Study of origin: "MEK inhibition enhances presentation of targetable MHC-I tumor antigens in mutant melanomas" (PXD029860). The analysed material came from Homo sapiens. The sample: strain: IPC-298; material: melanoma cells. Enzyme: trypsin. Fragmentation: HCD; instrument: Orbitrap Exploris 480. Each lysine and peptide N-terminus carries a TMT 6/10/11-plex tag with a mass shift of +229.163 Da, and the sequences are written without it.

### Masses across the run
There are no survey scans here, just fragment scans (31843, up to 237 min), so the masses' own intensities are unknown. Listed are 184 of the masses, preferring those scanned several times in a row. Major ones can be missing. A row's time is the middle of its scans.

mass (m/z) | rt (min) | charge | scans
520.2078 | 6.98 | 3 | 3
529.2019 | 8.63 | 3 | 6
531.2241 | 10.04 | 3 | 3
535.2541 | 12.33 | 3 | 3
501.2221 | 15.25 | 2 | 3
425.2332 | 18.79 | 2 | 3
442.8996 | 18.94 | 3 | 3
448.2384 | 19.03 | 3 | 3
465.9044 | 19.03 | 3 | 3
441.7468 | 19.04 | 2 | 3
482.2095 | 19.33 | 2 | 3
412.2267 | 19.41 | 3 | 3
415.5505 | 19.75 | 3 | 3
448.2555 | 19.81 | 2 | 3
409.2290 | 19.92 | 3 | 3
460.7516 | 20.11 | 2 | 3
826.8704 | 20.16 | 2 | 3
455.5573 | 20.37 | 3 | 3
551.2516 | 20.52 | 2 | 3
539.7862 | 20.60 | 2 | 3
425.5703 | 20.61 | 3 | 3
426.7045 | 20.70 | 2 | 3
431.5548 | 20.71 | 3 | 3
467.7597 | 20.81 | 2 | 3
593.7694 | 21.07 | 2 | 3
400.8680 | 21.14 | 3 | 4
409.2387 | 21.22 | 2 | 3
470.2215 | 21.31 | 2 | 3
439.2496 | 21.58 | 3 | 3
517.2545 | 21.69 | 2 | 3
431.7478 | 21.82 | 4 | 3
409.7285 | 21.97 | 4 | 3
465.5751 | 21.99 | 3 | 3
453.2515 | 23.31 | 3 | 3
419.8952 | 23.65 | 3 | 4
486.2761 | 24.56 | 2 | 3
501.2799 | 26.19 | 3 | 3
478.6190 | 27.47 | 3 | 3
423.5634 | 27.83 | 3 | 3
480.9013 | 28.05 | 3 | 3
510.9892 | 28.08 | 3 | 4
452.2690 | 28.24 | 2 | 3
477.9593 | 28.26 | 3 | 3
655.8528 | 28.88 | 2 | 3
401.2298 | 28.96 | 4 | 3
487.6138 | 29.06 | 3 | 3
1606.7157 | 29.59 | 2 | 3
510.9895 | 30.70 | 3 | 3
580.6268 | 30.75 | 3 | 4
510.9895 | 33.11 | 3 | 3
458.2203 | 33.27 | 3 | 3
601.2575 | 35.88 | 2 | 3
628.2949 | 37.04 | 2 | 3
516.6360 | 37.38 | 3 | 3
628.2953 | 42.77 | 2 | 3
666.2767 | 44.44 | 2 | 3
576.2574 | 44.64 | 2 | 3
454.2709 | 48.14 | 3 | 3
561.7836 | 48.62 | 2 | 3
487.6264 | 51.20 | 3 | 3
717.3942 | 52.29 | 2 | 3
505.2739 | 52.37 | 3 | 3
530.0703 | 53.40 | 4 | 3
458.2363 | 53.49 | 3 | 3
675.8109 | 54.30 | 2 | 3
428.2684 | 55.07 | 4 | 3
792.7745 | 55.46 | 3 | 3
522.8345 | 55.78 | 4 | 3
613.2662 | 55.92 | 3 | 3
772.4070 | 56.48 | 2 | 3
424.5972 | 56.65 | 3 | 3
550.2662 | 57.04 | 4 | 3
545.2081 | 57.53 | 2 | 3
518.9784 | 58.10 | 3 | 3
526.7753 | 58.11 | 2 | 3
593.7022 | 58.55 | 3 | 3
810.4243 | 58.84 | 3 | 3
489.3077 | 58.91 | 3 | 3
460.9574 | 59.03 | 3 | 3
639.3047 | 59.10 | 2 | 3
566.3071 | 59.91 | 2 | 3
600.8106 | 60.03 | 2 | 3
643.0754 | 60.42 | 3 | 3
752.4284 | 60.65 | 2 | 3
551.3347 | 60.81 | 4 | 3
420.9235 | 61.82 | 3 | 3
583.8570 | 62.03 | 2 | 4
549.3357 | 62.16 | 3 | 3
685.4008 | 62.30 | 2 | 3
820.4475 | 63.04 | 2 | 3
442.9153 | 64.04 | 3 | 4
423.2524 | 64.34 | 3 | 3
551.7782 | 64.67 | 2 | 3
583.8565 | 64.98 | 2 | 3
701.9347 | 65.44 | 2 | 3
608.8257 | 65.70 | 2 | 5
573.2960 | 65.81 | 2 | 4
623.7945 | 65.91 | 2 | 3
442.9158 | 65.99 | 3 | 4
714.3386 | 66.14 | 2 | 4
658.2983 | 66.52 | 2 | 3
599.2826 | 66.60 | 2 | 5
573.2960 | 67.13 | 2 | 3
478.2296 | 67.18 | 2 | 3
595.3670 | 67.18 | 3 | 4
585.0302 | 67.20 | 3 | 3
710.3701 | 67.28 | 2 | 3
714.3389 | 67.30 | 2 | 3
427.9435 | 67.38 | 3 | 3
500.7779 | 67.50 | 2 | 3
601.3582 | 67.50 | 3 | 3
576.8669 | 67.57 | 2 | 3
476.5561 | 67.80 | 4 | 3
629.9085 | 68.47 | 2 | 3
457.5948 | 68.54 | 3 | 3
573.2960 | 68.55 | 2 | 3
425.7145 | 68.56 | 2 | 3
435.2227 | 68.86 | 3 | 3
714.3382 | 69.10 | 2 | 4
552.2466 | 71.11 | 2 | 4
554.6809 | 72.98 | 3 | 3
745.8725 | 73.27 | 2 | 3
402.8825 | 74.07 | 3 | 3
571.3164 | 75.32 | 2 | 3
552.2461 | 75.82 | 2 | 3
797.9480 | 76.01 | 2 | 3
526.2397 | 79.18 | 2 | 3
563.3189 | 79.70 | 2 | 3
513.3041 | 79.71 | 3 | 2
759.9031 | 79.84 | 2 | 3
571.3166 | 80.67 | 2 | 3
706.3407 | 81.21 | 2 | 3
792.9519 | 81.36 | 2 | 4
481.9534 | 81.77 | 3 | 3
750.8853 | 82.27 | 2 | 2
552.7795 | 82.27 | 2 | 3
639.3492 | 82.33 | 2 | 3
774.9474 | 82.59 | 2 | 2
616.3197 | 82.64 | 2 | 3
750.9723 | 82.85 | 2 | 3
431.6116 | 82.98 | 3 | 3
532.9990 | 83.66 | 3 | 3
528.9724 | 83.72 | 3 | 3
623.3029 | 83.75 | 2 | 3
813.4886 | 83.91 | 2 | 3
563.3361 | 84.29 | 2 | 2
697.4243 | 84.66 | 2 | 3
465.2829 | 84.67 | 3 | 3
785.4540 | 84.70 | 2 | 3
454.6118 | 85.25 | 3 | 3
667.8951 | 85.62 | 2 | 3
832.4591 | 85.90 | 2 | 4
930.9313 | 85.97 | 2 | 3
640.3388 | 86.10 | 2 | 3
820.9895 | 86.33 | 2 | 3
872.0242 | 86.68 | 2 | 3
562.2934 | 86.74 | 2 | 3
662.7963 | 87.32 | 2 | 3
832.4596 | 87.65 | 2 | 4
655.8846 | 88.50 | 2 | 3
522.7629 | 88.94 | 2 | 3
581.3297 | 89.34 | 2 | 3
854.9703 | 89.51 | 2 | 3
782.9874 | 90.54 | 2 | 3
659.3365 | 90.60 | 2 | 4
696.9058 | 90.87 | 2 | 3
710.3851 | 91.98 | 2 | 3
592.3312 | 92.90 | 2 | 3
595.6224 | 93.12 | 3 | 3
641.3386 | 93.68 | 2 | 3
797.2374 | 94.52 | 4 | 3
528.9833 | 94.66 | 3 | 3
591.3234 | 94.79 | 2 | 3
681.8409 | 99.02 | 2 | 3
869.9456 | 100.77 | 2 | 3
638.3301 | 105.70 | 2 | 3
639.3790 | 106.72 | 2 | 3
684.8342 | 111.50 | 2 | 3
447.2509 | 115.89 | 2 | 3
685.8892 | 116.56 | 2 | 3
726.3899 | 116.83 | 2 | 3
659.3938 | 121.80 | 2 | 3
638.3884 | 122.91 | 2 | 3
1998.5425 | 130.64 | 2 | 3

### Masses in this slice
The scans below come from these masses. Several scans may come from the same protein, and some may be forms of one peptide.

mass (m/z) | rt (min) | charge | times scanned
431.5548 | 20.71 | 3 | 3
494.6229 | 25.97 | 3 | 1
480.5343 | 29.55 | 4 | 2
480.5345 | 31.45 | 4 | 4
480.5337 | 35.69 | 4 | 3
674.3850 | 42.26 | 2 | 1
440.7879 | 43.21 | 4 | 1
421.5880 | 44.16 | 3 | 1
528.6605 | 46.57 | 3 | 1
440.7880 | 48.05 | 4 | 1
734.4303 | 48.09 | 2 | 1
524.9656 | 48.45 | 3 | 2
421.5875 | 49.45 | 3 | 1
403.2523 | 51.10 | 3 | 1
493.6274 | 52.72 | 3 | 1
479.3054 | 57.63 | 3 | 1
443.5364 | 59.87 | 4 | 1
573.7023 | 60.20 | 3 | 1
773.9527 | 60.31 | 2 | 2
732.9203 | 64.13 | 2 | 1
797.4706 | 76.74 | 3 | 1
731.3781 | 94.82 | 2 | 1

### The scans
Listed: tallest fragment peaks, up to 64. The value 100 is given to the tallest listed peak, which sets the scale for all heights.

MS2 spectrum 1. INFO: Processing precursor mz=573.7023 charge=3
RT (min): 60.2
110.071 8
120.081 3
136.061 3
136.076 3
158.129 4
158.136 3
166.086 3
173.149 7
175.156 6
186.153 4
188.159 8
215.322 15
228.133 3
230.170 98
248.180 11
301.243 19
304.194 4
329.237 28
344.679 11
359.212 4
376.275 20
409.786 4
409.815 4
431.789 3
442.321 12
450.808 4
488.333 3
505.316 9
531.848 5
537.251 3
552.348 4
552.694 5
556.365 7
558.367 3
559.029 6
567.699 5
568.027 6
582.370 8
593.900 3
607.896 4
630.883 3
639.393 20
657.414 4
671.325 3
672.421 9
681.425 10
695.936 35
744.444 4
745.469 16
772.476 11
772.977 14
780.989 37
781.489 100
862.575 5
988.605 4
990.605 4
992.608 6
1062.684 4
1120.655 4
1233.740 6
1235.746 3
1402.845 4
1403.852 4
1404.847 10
Best candidate: VLNTSLKEK - 0.99
Ion assignments: 376.275 y1 +K; 505.316 y2 +E; 862.575 y3 +K; 431.789 y3++; 488.333 y4++ +L; 1062.684 y5 +S; 531.848 y5++; 582.370 y6++ +T; 639.393 y7++ +N; 695.936 y8++ +L; 329.237 b1 +V; 442.321 b2 +L; 556.365 b3 +N; 657.414 b4 +T; 744.444 b5 +S; 607.896 b7++ +LK; 672.421 b8++ +E; 630.883 y7-NH3++; 301.243 a1; 567.699 parent-H2O+++; 568.027 parent-NH3+++; 230.170 tag ion

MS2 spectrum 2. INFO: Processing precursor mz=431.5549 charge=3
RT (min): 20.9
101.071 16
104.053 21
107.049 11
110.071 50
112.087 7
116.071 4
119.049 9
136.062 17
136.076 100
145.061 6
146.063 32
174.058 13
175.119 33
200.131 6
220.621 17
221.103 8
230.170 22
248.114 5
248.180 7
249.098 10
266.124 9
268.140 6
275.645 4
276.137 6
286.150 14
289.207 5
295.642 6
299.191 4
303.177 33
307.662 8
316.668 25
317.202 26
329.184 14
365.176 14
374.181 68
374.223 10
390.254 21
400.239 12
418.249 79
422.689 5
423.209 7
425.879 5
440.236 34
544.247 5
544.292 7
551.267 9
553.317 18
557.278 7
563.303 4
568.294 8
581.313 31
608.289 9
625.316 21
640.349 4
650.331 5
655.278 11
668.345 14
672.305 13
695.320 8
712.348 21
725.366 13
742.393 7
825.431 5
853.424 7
Best candidate: STYSLT(ph)RR - 0.65; something unlisted - 0.35
Ion assignments: 175.119 y1 +R; 625.316 y4 +LT(ph)R; 712.348 y5 +S; 317.202 b1 +S; 418.249 b2 +T; 581.313 b3 +Y; 668.345 b4 +S; 608.289 y4-NH3; 695.320 y5-NH3; 400.239 b2-H2O; 563.303 b3-H2O; 650.331 b4-H2O; 551.267 b7-NH3++; 289.207 a1; 390.254 a2; 553.317 a3; 640.349 a4; 425.879 parent-NH3+++; 112.087 Imm-R-NH3; 136.076 Imm-Y; 230.170 tag ion

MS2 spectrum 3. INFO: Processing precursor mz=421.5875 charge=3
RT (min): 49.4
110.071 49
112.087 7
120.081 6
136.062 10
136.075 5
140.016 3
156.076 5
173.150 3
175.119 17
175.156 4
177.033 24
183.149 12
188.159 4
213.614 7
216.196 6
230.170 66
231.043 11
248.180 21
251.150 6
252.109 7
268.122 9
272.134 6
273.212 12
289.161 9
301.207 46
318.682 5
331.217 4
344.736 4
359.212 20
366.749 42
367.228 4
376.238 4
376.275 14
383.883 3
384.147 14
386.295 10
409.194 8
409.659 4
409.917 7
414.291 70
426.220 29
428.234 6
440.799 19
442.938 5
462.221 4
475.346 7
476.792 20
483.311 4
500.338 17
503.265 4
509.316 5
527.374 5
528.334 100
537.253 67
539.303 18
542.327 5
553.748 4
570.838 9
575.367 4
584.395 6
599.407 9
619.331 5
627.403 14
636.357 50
Best candidate: ALNVPLHNR - 0.99
Ion assignments: 175.119 y1 +R; 289.161 y2 +N; 426.220 y3 +H; 213.614 y3++; 539.303 y4 +L; 636.357 y5 +P; 318.682 y5++; 301.207 b1 +A; 414.291 b2 +L; 528.334 b3 +N; 627.403 b4 +V; 272.134 y2-NH3; 409.194 y3-NH3; 619.331 y5-NH3; 273.212 a1; 386.295 a2; 500.338 a3; 599.407 a4; 251.150 internal-LH; 252.109 internal-HN; 110.071 Imm-H; 112.087 Imm-R-NH3; 230.170 tag ion

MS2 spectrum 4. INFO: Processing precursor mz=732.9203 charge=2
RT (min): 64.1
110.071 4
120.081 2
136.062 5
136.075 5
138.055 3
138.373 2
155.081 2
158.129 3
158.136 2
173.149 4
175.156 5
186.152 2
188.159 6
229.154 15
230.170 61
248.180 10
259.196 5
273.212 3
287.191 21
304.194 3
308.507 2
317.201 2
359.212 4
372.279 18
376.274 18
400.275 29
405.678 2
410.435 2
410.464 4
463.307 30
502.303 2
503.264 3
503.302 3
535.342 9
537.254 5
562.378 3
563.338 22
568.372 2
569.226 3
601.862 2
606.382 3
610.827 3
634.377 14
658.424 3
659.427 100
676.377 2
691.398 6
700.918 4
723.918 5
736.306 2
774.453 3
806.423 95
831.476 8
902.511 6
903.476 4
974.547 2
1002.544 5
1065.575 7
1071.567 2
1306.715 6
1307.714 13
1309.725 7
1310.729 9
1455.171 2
Best candidate: GLYAGDPVSK - 0.90
Ion assignments: 376.274 y1 +K; 463.307 y2 +S; 562.378 y3 +V; 659.427 y4 +P; 774.453 y5 +D; 831.476 y6 +G; 902.511 y7 +A; 1065.575 y8 +Y; 287.191 b1 +G; 400.275 b2 +L; 563.338 b3 +Y; 634.377 b4 +A; 691.398 b5 +G; 806.423 b6 +D; 903.476 b7 +P; 1002.544 b8 +V; 1071.567 b9-H2O; 259.196 a1; 372.279 a2; 535.342 a3; 606.382 a4; 974.547 a8; 723.918 parent-H2O++; 136.075 Imm-Y; 230.170 tag ion

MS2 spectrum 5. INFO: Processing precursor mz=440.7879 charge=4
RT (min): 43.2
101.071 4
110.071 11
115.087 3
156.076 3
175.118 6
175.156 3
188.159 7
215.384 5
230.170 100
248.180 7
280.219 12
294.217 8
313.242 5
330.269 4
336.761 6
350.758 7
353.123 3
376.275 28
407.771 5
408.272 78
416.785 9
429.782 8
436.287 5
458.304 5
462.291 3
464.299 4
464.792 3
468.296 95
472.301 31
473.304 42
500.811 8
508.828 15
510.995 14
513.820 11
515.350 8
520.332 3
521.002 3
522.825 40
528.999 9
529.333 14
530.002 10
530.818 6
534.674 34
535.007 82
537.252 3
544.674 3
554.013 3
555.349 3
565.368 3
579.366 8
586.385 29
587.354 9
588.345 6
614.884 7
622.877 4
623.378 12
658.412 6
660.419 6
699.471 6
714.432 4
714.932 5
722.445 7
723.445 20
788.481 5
Best candidate: KLDQTIARK - 0.99
Ion assignments: 376.275 y1 +K; 473.304 y6++; 530.818 y7++ +D; 587.354 y8++ +L; 294.217 b1++ +K; 350.758 b2++ +L; 408.272 b3++ +D; 472.301 b4++ +Q; 522.825 b5++ +T; 579.366 b6++ +I; 614.884 b7++ +A; 462.291 b8+++ +R; 515.350 y2-NH3; 586.385 y3-NH3; 699.471 y4-NH3; 464.299 y6-H2O++; 464.792 y6-NH3++; 513.820 b5-H2O++; 436.287 parent-H2O++++; 101.071 Imm-Q; 230.170 tag ion

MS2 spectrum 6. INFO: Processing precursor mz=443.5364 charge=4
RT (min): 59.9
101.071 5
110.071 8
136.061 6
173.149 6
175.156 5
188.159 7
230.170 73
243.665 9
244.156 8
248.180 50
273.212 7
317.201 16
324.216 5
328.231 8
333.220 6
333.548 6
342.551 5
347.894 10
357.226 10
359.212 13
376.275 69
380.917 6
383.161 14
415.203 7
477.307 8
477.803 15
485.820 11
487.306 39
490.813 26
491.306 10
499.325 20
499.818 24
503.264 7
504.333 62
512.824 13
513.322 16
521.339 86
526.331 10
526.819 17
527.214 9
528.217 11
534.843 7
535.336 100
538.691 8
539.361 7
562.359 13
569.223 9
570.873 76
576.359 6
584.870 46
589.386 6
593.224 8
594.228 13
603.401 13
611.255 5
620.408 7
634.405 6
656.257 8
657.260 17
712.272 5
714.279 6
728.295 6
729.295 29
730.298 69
Best candidate: RIRELTAVVQK - 0.98
Ion assignments: 376.275 y1 +K; 504.333 y2 +Q; 603.401 y3 +V; 328.231 b3++ +RIR; 499.818 b6++ +ELT; 333.548 b6+++; 535.336 b7++ +A; 357.226 b7+++; 584.870 b8++ +V; 634.405 b9++ +V; 487.306 y2-NH3; 244.156 y2-NH3++; 490.813 b6-H2O++; 491.306 b6-NH3++; 526.331 b7-H2O++; 526.819 b7-NH3++; 576.359 b8-NH3++; 101.071 Imm-Q; 230.170 tag ion

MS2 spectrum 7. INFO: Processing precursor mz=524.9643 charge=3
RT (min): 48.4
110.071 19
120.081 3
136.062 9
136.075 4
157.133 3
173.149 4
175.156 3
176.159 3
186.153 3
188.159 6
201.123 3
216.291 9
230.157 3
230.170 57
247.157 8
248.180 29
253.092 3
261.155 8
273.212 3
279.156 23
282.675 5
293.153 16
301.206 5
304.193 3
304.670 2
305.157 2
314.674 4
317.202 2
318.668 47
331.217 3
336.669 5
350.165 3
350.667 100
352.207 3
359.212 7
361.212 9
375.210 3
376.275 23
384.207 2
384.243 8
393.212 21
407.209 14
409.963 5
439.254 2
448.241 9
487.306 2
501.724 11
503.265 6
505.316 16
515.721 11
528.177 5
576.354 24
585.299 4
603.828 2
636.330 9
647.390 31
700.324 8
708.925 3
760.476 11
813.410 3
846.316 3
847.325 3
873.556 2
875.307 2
Best candidate: AM(ox)HDIIAAEK - 0.99
Ion assignments: 376.275 y1 +K; 505.316 y2 +E; 576.354 y3 +A; 647.390 y4 +A; 760.476 y5 +I; 873.556 y6 +I; 301.206 b1 +A; 448.241 b2 +M(ox); 585.299 b3 +H; 293.153 b3++; 700.324 b4 +D; 350.667 b4++; 813.410 b5 +I; 407.209 b5++; 487.306 y2-H2O; 384.243 b2-CH4SO; 636.330 b4-CH4SO; 273.212 a1; 253.092 internal-HD; 110.071 Imm-H; 230.170 tag ion

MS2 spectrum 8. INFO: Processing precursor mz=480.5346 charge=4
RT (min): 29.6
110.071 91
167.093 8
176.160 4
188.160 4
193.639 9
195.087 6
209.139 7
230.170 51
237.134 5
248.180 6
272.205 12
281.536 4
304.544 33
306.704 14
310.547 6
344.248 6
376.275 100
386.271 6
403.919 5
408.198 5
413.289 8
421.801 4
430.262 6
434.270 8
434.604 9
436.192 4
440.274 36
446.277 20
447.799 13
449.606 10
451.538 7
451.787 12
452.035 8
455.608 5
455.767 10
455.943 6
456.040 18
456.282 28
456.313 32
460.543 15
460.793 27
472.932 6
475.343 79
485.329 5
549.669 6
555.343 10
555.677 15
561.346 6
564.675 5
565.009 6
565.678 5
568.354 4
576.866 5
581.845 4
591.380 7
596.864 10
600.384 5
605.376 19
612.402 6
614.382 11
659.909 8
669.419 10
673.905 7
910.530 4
Best candidate: RVKS(ph)PGSGHVK - 0.85; something unlisted - 0.15
Ion assignments: 376.275 y1 +K; 475.343 y2 +V; 612.402 y3 +H; 306.704 y3++; 669.419 y4 +G; 910.530 y7 +PGS; 455.767 y7++; 386.271 b1 +R; 193.639 b1++; 421.801 b3++ +VK; 281.536 b3+++; 413.289 b3-NH3++; 456.313 b4-H3PO4++; 576.866 b7-H3PO4++; 605.376 b8-H3PO4++; 673.905 b9-H3PO4++; 456.040 parent-H3PO4++++; 167.093 internal-GH-CO; 195.087 internal-GH; 209.139 internal-HV-CO; 237.134 internal-HV; 436.192 internal-PGSGH; 110.071 Imm-H; 230.170 tag ion

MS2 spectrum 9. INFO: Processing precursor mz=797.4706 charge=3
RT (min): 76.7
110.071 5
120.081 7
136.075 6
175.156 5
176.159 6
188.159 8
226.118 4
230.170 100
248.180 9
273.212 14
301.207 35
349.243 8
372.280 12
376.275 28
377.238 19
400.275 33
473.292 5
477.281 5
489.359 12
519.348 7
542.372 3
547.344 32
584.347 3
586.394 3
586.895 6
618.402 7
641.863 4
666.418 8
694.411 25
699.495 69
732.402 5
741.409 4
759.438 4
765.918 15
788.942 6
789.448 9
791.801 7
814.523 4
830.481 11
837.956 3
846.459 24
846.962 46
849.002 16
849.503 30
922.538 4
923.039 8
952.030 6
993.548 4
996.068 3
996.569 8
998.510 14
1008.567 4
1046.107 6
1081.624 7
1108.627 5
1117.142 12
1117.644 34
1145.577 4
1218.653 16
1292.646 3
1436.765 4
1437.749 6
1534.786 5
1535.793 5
Best candidate: AVFFPGNQEKDPLLK - 0.99
Ion assignments: 376.275 y1 +K; 489.359 y2 +L; 699.495 y4 +PL; 814.523 y5 +D; 586.394 y6++ +K; 849.002 y11++; 922.538 y12++ +F; 996.068 y13++ +F; 301.207 b1 +A; 400.275 b2 +V; 547.344 b3 +F; 694.411 b4 +F; 788.942 b10++; 846.459 b11++ +D; 830.481 b6-H2O; 273.212 a1; 372.280 a2; 519.348 a3; 666.418 a4; 791.801 parent-NH3+++; 473.292 internal-KD; 120.081 Imm-F; 230.170 tag ion; 789.448 b10++ iso1; 846.962 b11++ iso1; 849.503 y11++ iso1; 923.039 y12++ iso1

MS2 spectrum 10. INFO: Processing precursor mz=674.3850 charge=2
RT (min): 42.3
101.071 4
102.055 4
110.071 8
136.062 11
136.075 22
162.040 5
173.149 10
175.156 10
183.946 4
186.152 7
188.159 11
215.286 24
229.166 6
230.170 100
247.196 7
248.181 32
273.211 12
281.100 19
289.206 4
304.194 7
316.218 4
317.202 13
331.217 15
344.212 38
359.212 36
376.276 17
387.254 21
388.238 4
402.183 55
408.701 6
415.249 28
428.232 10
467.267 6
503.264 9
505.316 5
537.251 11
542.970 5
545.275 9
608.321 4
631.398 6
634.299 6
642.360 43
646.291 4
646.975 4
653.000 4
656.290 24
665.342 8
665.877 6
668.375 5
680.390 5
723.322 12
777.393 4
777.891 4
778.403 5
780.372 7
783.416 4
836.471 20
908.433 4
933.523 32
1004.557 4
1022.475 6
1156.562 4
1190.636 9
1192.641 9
Best candidate: NAPPAYEK - 0.99
Ion assignments: 376.276 y1 +K; 505.316 y2 +E; 668.375 y3 +Y; 836.471 y5 +PA; 933.523 y6 +P; 467.267 y6++; 1004.557 y7 +A; 344.212 b1 +N; 415.249 b2 +A; 680.390 b5 +PPA; 316.218 a1; 387.254 a2; 665.877 parent-NH3++; 102.055 Imm-E; 136.075 Imm-Y; 230.170 tag ion

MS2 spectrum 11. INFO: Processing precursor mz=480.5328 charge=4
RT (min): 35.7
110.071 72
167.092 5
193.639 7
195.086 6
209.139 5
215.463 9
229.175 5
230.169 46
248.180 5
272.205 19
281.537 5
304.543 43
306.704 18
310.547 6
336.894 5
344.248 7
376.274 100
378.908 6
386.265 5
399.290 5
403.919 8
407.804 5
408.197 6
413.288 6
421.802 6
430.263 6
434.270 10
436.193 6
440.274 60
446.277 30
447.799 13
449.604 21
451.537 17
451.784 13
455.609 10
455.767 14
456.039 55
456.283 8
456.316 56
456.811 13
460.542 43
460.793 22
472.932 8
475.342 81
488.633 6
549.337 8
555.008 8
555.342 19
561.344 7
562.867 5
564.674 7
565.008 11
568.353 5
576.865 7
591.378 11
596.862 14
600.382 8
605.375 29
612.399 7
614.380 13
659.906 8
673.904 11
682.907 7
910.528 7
Same precursor as scan 8, but 6 min later. The peaks in common include scan 8's b3++, b3+++, y1, y2, y3, y3++, y7 and y7++.
Best candidate: RVKS(ph)PGSGHVK - 0.85; something unlisted - 0.15
Ion assignments: 376.274 y1 +K; 475.342 y2 +V; 612.399 y3 +H; 306.704 y3++; 910.528 y7; 455.767 y7++; 193.639 b1++ +R; 421.802 b3++ +VK; 281.537 b3+++; 413.288 b3-NH3++; 456.316 b4-H3PO4++; 576.865 b7-H3PO4++; 605.375 b8-H3PO4++; 673.904 b9-H3PO4++; 456.039 parent-H3PO4++++; 167.092 internal-GH-CO; 195.086 internal-GH; 436.193 internal-PGSGH; 110.071 Imm-H; 230.169 tag ion

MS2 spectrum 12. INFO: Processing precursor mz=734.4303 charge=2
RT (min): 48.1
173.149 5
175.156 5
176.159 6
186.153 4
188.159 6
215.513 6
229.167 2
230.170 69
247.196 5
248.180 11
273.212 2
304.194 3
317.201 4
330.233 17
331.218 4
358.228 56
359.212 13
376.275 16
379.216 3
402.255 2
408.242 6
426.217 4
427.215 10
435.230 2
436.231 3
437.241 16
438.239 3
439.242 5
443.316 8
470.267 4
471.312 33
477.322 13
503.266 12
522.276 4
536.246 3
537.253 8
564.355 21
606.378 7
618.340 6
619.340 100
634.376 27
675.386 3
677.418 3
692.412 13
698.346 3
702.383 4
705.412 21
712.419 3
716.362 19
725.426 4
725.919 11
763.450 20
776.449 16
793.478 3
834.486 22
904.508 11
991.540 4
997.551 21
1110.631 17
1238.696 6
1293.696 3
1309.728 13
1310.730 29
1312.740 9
Best candidate: QLYAAQSTK - 0.99
Ion assignments: 376.275 y1 +K; 477.322 y2 +T; 564.355 y3 +S; 692.412 y4 +Q; 763.450 y5 +A; 834.486 y6 +A; 997.551 y7 +Y; 1110.631 y8 +L; 358.228 b1 +Q; 471.312 b2 +L; 634.376 b3 +Y; 705.412 b4 +A; 776.449 b5 +A; 904.508 b6 +Q; 991.540 b7 +S; 675.386 y4-NH3; 330.233 a1; 443.316 a2; 606.378 a3; 677.418 a4; 725.426 parent-H2O++; 725.919 parent-NH3++; 230.170 tag ion

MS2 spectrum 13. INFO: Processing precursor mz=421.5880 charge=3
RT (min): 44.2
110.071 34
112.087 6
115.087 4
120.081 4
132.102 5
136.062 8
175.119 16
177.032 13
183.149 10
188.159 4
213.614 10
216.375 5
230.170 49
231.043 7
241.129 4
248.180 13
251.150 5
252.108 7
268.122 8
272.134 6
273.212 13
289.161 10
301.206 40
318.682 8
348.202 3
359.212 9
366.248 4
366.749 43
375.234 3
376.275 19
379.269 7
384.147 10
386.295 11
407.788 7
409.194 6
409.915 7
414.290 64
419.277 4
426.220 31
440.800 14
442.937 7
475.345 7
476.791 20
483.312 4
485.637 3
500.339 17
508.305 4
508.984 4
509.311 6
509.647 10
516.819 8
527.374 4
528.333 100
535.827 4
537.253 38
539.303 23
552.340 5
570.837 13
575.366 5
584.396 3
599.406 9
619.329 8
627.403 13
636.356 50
The same precursor as scan 3, but 5 min earlier. Recurring here: that scan's b4, y1, y2, y3, y3++, y4, y5 and y5++.
Best candidate: ALNVPLHNR - 0.99
Ion assignments: 175.119 y1 +R; 289.161 y2 +N; 426.220 y3 +H; 213.614 y3++; 539.303 y4 +L; 636.356 y5 +P; 318.682 y5++; 301.206 b1 +A; 414.290 b2 +L; 528.333 b3 +N; 627.403 b4 +V; 272.134 y2-NH3; 409.194 y3-NH3; 619.329 y5-NH3; 273.212 a1; 386.295 a2; 500.339 a3; 599.406 a4; 251.150 internal-LH; 252.108 internal-HN; 348.202 internal-PLH; 110.071 Imm-H; 112.087 Imm-R-NH3; 230.170 tag ion

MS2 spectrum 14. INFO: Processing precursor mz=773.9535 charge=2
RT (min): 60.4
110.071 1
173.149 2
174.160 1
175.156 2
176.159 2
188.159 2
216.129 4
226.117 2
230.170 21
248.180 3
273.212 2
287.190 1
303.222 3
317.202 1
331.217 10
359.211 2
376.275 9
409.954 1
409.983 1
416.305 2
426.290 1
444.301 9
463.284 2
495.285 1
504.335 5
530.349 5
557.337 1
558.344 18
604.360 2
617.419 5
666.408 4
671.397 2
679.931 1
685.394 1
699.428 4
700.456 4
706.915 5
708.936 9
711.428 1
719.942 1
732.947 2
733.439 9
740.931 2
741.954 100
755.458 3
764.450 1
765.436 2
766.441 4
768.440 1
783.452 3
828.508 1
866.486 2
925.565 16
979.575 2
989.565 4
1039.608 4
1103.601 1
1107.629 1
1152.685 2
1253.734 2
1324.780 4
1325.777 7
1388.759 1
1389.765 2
Best candidate: TLNPQM(ox)LQK - 0.99
Ion assignments: 376.275 y1 +K; 504.335 y2 +Q; 617.419 y3 +L; 764.450 y4 +M(ox); 989.565 y6 +PQ; 495.285 y6++; 1103.601 y7 +N; 331.217 b1 +T; 444.301 b2 +L; 558.344 b3 +N; 783.452 b5 +PQ; 700.456 y4-CH4SO; 828.508 y5-CH4SO; 925.565 y6-CH4SO; 463.284 y6-CH4SO++; 1039.608 y7-CH4SO; 1152.685 y8-CH4SO; 426.290 b2-H2O; 866.486 b6-CH4SO; 979.575 b7-CH4SO; 1107.629 b8-CH4SO; 303.222 a1; 416.305 a2; 530.349 a3; 755.458 a5; 741.954 parent-CH4SO++; 765.436 parent-NH3++; 230.170 tag ion

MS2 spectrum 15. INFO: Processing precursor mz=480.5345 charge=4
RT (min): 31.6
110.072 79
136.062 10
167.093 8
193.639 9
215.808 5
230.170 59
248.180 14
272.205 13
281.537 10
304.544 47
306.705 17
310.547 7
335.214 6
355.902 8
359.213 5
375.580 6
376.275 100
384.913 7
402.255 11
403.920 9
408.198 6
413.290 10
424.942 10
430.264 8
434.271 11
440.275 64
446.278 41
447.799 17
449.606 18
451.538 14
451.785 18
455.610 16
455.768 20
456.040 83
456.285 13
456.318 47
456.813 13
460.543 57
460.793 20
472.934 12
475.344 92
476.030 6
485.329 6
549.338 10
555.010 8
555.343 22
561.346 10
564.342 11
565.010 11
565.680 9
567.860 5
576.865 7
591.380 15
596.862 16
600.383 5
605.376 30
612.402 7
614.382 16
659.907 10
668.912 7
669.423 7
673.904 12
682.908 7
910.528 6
Same precursor as scan 8, but 2 min later. Recurring here: that scan's b3+++, y1, y2, y3, y3++, y4, y7 and y7++.
Best candidate: RVKS(ph)PGSGHVK - 0.95
Ion assignments: 376.275 y1 +K; 475.344 y2 +V; 612.402 y3 +H; 306.705 y3++; 669.423 y4 +G; 335.214 y4++; 910.528 y7 +PGS; 455.768 y7++; 193.639 b1++ +R; 281.537 b3+++ +VK; 668.912 y9-H3PO4++; 413.290 b3-NH3++; 576.865 b7-H3PO4++; 605.376 b8-H3PO4++; 673.904 b9-H3PO4++; 456.040 parent-H3PO4++++; 476.030 parent-H2O++++; 110.072 Imm-H; 230.170 tag ion

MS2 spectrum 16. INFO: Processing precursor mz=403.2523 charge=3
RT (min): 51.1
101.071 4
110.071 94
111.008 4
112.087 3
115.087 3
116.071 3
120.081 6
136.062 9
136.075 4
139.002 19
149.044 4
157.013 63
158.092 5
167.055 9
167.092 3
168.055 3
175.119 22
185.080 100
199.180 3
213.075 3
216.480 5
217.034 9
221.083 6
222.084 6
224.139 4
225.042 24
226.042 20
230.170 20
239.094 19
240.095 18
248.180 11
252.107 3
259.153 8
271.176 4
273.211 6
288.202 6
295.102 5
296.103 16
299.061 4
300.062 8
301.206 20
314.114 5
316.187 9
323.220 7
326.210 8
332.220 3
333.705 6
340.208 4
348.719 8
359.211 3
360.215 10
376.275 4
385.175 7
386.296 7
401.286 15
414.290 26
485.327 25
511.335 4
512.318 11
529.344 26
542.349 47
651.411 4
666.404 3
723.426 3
Best candidate: ALAGHQLIR - 0.99
Ion assignments: 175.119 y1 +R; 288.202 y2 +I; 401.286 y3 +L; 529.344 y4 +Q; 666.404 y5 +H; 333.705 y5++; 723.426 y6 +G; 301.206 b1 +A; 414.290 b2 +L; 485.327 b3 +A; 542.349 b4 +G; 340.208 b5++ +H; 158.092 y1-NH3; 271.176 y2-NH3; 511.335 y4-H2O; 512.318 y4-NH3; 273.211 a1; 386.296 a2; 101.071 Imm-Q; 110.071 Imm-H; 112.087 Imm-R-NH3; 230.170 tag ion

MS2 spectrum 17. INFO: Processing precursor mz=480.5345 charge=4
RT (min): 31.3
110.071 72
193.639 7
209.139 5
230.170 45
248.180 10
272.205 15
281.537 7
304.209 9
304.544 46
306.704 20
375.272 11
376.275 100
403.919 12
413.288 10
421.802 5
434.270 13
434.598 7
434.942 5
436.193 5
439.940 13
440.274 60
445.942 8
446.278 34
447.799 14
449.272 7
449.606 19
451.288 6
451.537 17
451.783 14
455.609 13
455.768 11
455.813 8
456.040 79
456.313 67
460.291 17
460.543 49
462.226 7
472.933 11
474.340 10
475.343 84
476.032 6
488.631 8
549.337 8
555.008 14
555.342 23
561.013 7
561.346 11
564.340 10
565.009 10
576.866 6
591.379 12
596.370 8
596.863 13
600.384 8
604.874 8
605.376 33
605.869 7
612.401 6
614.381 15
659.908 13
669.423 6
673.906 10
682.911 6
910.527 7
Same precursor as scan 15 and at about the same time. Recurring here: scan 15's b3+++, y1, y2, y3, y3++, y4, y7 and y7++.
Best candidate: RVKS(ph)PGSGHVK - 0.85; something unlisted - 0.15
Ion assignments: 376.275 y1 +K; 475.343 y2 +V; 612.401 y3 +H; 306.704 y3++; 669.423 y4 +G; 910.527 y7 +PGS; 455.768 y7++; 193.639 b1++ +R; 421.802 b3++ +VK; 281.537 b3+++; 413.288 b3-NH3++; 456.313 b4-H3PO4++; 576.866 b7-H3PO4++; 605.376 b8-H3PO4++; 673.906 b9-H3PO4++; 456.040 parent-H3PO4++++; 476.032 parent-H2O++++; 436.193 internal-PGSGH; 110.071 Imm-H; 230.170 tag ion

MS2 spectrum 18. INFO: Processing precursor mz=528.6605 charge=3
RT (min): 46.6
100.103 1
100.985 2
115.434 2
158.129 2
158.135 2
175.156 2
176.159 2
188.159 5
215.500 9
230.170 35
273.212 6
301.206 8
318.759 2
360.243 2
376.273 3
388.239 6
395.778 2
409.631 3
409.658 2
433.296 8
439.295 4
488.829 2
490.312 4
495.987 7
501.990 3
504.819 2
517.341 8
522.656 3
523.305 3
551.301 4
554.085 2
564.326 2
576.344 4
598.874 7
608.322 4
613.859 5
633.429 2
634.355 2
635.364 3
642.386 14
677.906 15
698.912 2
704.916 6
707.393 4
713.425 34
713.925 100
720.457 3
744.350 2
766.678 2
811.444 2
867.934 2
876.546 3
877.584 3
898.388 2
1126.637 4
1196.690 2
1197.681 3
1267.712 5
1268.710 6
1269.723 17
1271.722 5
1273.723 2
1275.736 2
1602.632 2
Best candidate: ASYGVSKGK - 0.99
Ion assignments: 376.273 y1 +K; 433.296 y2 +G; 395.778 y3++ +K; 877.584 y4 +S; 439.295 y4++; 488.829 y5++ +V; 517.341 y6++ +G; 598.874 y7++ +Y; 642.386 y8++ +S; 301.206 b1 +A; 388.239 b2 +S; 551.301 b3 +Y; 608.322 b4 +G; 707.393 b5 +V; 576.344 b7++ +SK; 273.212 a1; 360.243 a2; 523.305 a3; 522.656 parent-H2O+++; 230.170 tag ion

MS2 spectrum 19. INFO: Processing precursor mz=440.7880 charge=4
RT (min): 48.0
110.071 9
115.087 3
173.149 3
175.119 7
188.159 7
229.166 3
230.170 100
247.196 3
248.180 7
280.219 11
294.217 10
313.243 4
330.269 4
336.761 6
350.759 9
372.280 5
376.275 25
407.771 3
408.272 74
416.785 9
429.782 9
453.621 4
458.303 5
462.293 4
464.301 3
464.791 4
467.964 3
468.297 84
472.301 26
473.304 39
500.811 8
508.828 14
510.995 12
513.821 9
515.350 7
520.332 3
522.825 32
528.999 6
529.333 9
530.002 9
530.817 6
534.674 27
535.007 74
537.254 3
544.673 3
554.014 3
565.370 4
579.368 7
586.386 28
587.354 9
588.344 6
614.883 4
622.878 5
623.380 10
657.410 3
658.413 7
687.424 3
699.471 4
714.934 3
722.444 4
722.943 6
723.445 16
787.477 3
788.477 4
The same precursor as scan 5, but 5 min later. The peaks in common include that scan's b5++, b6++, b7++, b8+++, y1, y6++, y7++ and y8++.
Best candidate: KLDQTIARK - 0.99
Ion assignments: 376.275 y1 +K; 473.304 y6++; 530.817 y7++ +D; 587.354 y8++ +L; 294.217 b1++ +K; 350.759 b2++ +L; 408.272 b3++ +D; 472.301 b4++ +Q; 522.825 b5++ +T; 579.368 b6++ +I; 614.883 b7++ +A; 462.293 b8+++ +R; 515.350 y2-NH3; 586.386 y3-NH3; 699.471 y4-NH3; 464.301 y6-H2O++; 464.791 y6-NH3++; 513.821 b5-H2O++; 230.170 tag ion

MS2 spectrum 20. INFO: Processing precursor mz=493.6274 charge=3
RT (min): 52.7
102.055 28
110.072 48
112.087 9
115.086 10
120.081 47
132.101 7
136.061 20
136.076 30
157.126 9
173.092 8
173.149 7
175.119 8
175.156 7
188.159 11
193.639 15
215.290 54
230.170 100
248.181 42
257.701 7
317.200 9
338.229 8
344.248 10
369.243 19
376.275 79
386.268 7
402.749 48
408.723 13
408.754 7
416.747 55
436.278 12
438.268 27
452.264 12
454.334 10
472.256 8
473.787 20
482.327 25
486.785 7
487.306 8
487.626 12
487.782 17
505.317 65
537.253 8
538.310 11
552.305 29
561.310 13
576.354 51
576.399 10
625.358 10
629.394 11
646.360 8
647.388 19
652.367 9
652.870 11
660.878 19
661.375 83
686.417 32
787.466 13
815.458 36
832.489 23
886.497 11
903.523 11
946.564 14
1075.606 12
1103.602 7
Best candidate: RIFGEAAEK - 0.99
Ion assignments: 376.275 y1 +K; 505.317 y2 +E; 576.354 y3 +A; 647.388 y4 +A; 386.268 b1 +R; 193.639 b1++; 832.489 b5; 416.747 b5++; 903.523 b6 +A; 452.264 b6++; 487.782 b7++ +A; 1103.602 b8 +E; 552.305 b8++; 487.306 y2-H2O; 1075.606 y8-H2O; 482.327 b2-NH3; 629.394 b3-NH3; 686.417 b4-NH3; 815.458 b5-NH3; 886.497 b6-NH3; 487.626 parent-H2O+++; 102.055 Imm-E; 112.087 Imm-R-NH3; 120.081 Imm-F; 230.170 tag ion

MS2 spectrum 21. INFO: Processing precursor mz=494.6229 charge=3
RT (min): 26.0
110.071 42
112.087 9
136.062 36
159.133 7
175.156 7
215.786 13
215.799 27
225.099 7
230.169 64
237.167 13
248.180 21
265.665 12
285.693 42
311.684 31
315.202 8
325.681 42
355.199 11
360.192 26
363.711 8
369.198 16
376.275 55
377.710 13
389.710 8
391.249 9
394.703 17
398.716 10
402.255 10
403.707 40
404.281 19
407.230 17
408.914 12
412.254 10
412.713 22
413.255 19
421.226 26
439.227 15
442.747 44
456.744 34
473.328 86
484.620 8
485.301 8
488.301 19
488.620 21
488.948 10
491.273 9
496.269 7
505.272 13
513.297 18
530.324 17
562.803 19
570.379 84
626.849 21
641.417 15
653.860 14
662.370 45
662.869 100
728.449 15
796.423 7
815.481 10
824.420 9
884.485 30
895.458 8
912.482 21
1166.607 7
Best candidate: GSRHSSAPPK - 0.95
Ion assignments: 376.275 y1 +K; 473.328 y2 +P; 237.167 y2++; 570.379 y3 +P; 285.693 y3++; 641.417 y4 +A; 728.449 y5 +S; 815.481 y6 +S; 530.324 b3 +GSR; 265.665 b3++; 377.710 b5++ +HS; 421.226 b6++ +S; 912.482 b7 +A; 456.744 b7++; 505.272 b8++ +P; 513.297 b3-NH3; 325.681 b4-NH3++; 369.198 b5-NH3++; 824.420 b6-NH3; 412.713 b6-NH3++; 895.458 b7-NH3; 496.269 b8-H2O++; 884.485 a7; 488.620 parent-H2O+++; 488.948 parent-NH3+++; 225.099 internal-HS; 110.071 Imm-H; 112.087 Imm-R-NH3; 230.169 tag ion

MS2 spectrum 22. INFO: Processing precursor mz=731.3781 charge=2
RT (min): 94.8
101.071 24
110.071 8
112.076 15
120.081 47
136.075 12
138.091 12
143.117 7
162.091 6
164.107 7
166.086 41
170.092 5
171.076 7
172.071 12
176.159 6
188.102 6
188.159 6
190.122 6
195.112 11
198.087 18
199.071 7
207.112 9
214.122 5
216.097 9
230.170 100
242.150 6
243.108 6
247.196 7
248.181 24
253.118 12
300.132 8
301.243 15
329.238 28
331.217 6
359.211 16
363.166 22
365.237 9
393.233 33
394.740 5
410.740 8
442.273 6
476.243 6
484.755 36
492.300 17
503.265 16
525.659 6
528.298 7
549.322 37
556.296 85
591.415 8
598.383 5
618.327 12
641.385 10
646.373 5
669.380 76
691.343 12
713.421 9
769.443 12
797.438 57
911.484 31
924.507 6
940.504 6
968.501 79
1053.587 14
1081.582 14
Best candidate: YYIQNGIQSF - 0.99
Ion assignments: 166.086 y1 +F; 253.118 y2 +S; 393.233 b1 +Y; 556.296 b2 +Y; 669.380 b3 +I; 797.438 b4 +Q; 911.484 b5 +N; 968.501 b6 +G; 1081.582 b7 +I; 363.166 y3-H2O; 365.237 a1; 528.298 a2; 641.385 a3; 769.443 a4; 940.504 a6; 1053.587 a7; 172.071 internal-NG; 188.102 internal-QS-CO; 198.087 internal-QS-H2O; 216.097 internal-QS; 242.150 internal-IQ; 243.108 internal-QN; 300.132 internal-QNG; 101.071 Imm-Q; 120.081 Imm-F; 136.075 Imm-Y; 230.170 tag ion

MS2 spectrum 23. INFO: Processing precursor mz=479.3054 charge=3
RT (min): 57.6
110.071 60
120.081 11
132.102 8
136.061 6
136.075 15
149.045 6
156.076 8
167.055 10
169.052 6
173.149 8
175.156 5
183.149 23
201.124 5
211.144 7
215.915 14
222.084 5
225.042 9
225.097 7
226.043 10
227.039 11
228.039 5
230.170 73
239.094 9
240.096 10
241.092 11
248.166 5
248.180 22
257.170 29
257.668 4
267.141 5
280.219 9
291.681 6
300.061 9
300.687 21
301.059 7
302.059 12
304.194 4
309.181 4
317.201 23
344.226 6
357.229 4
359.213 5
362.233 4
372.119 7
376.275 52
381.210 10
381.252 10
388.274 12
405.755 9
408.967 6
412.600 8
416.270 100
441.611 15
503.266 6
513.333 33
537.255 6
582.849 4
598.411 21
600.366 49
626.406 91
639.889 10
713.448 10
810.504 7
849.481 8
Best candidate: SVPLPISHK - 0.99
Ion assignments: 376.275 y1 +K; 257.170 y2++ +H; 600.366 y3 +S; 300.687 y3++; 713.448 y4 +I; 357.229 y4++; 810.504 y5 +P; 405.755 y5++; 317.201 b1 +S; 416.270 b2 +V; 626.406 b4 +PL; 291.681 y3-H2O++; 388.274 a2; 598.411 a4; 183.149 internal-PL-CO; 201.124 internal-IS; 211.144 internal-PL; 225.097 internal-SH; 110.071 Imm-H; 230.170 tag ion

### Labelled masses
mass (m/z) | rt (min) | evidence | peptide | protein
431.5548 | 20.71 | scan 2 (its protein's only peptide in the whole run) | STYSLT(ph)RR (uncertain) | SYT17, if the peptide is right (rests on one peptide)
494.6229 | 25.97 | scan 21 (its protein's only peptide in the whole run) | GSRHSSAPPK | SUPT16H (rests on one peptide)
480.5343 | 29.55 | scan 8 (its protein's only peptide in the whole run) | RVKS(ph)PGSGHVK | TRIM2 (rests on one peptide)
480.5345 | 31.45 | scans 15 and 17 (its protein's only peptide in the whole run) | RVKS(ph)PGSGHVK | TRIM2 (rests on one peptide)
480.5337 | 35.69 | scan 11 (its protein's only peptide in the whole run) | RVKS(ph)PGSGHVK | TRIM2 (rests on one peptide)
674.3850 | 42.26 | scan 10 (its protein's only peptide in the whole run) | NAPPAYEK | MLANA (rests on one peptide)
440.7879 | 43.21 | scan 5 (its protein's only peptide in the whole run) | KLDQTIARK | SMARCD2 (rests on one peptide)
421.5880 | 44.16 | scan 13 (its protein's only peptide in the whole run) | ALNVPLHNR | PPP1R21 (rests on one peptide)
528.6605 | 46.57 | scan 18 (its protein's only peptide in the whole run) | ASYGVSKGK | HNRNPU (rests on one peptide)
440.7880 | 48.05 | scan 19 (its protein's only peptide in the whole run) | KLDQTIARK | SMARCD2 (rests on one peptide)
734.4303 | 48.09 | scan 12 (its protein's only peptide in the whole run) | QLYAAQSTK | CLPTM1 (rests on one peptide)
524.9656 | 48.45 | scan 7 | AM(ox)HDIIAAEK | PRKDC
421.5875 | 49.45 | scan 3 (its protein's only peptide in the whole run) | ALNVPLHNR | PPP1R21 (rests on one peptide)
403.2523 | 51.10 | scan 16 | ALAGHQLIR | PRKDC
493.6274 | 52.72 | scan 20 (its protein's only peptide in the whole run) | RIFGEAAEK | NF1 (rests on one peptide)
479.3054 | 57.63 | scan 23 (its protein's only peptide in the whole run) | SVPLPISHK | USP11 (rests on one peptide)
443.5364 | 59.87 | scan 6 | RIRELTAVVQK | RPS3
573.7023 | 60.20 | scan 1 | VLNTSLKEK | IFI16
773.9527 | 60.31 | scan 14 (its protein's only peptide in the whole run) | TLNPQM(ox)LQK | SDAD1 (rests on one peptide)
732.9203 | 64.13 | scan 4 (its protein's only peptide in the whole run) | GLYAGDPVSK | RPUSD1 (rests on one peptide)
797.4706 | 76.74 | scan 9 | AVFFPGNQEKDPLLK | GPNMB
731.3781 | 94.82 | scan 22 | YYIQNGIQSF | PRKDC

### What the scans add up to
- Scans 7, 16 and 22: 3 peptides of DNA-dependent protein kinase catalytic subunit (PRKDC, P78527). These scans cover residues 28-36, 1302-1311 and 3101-3110 of its 4128 residues.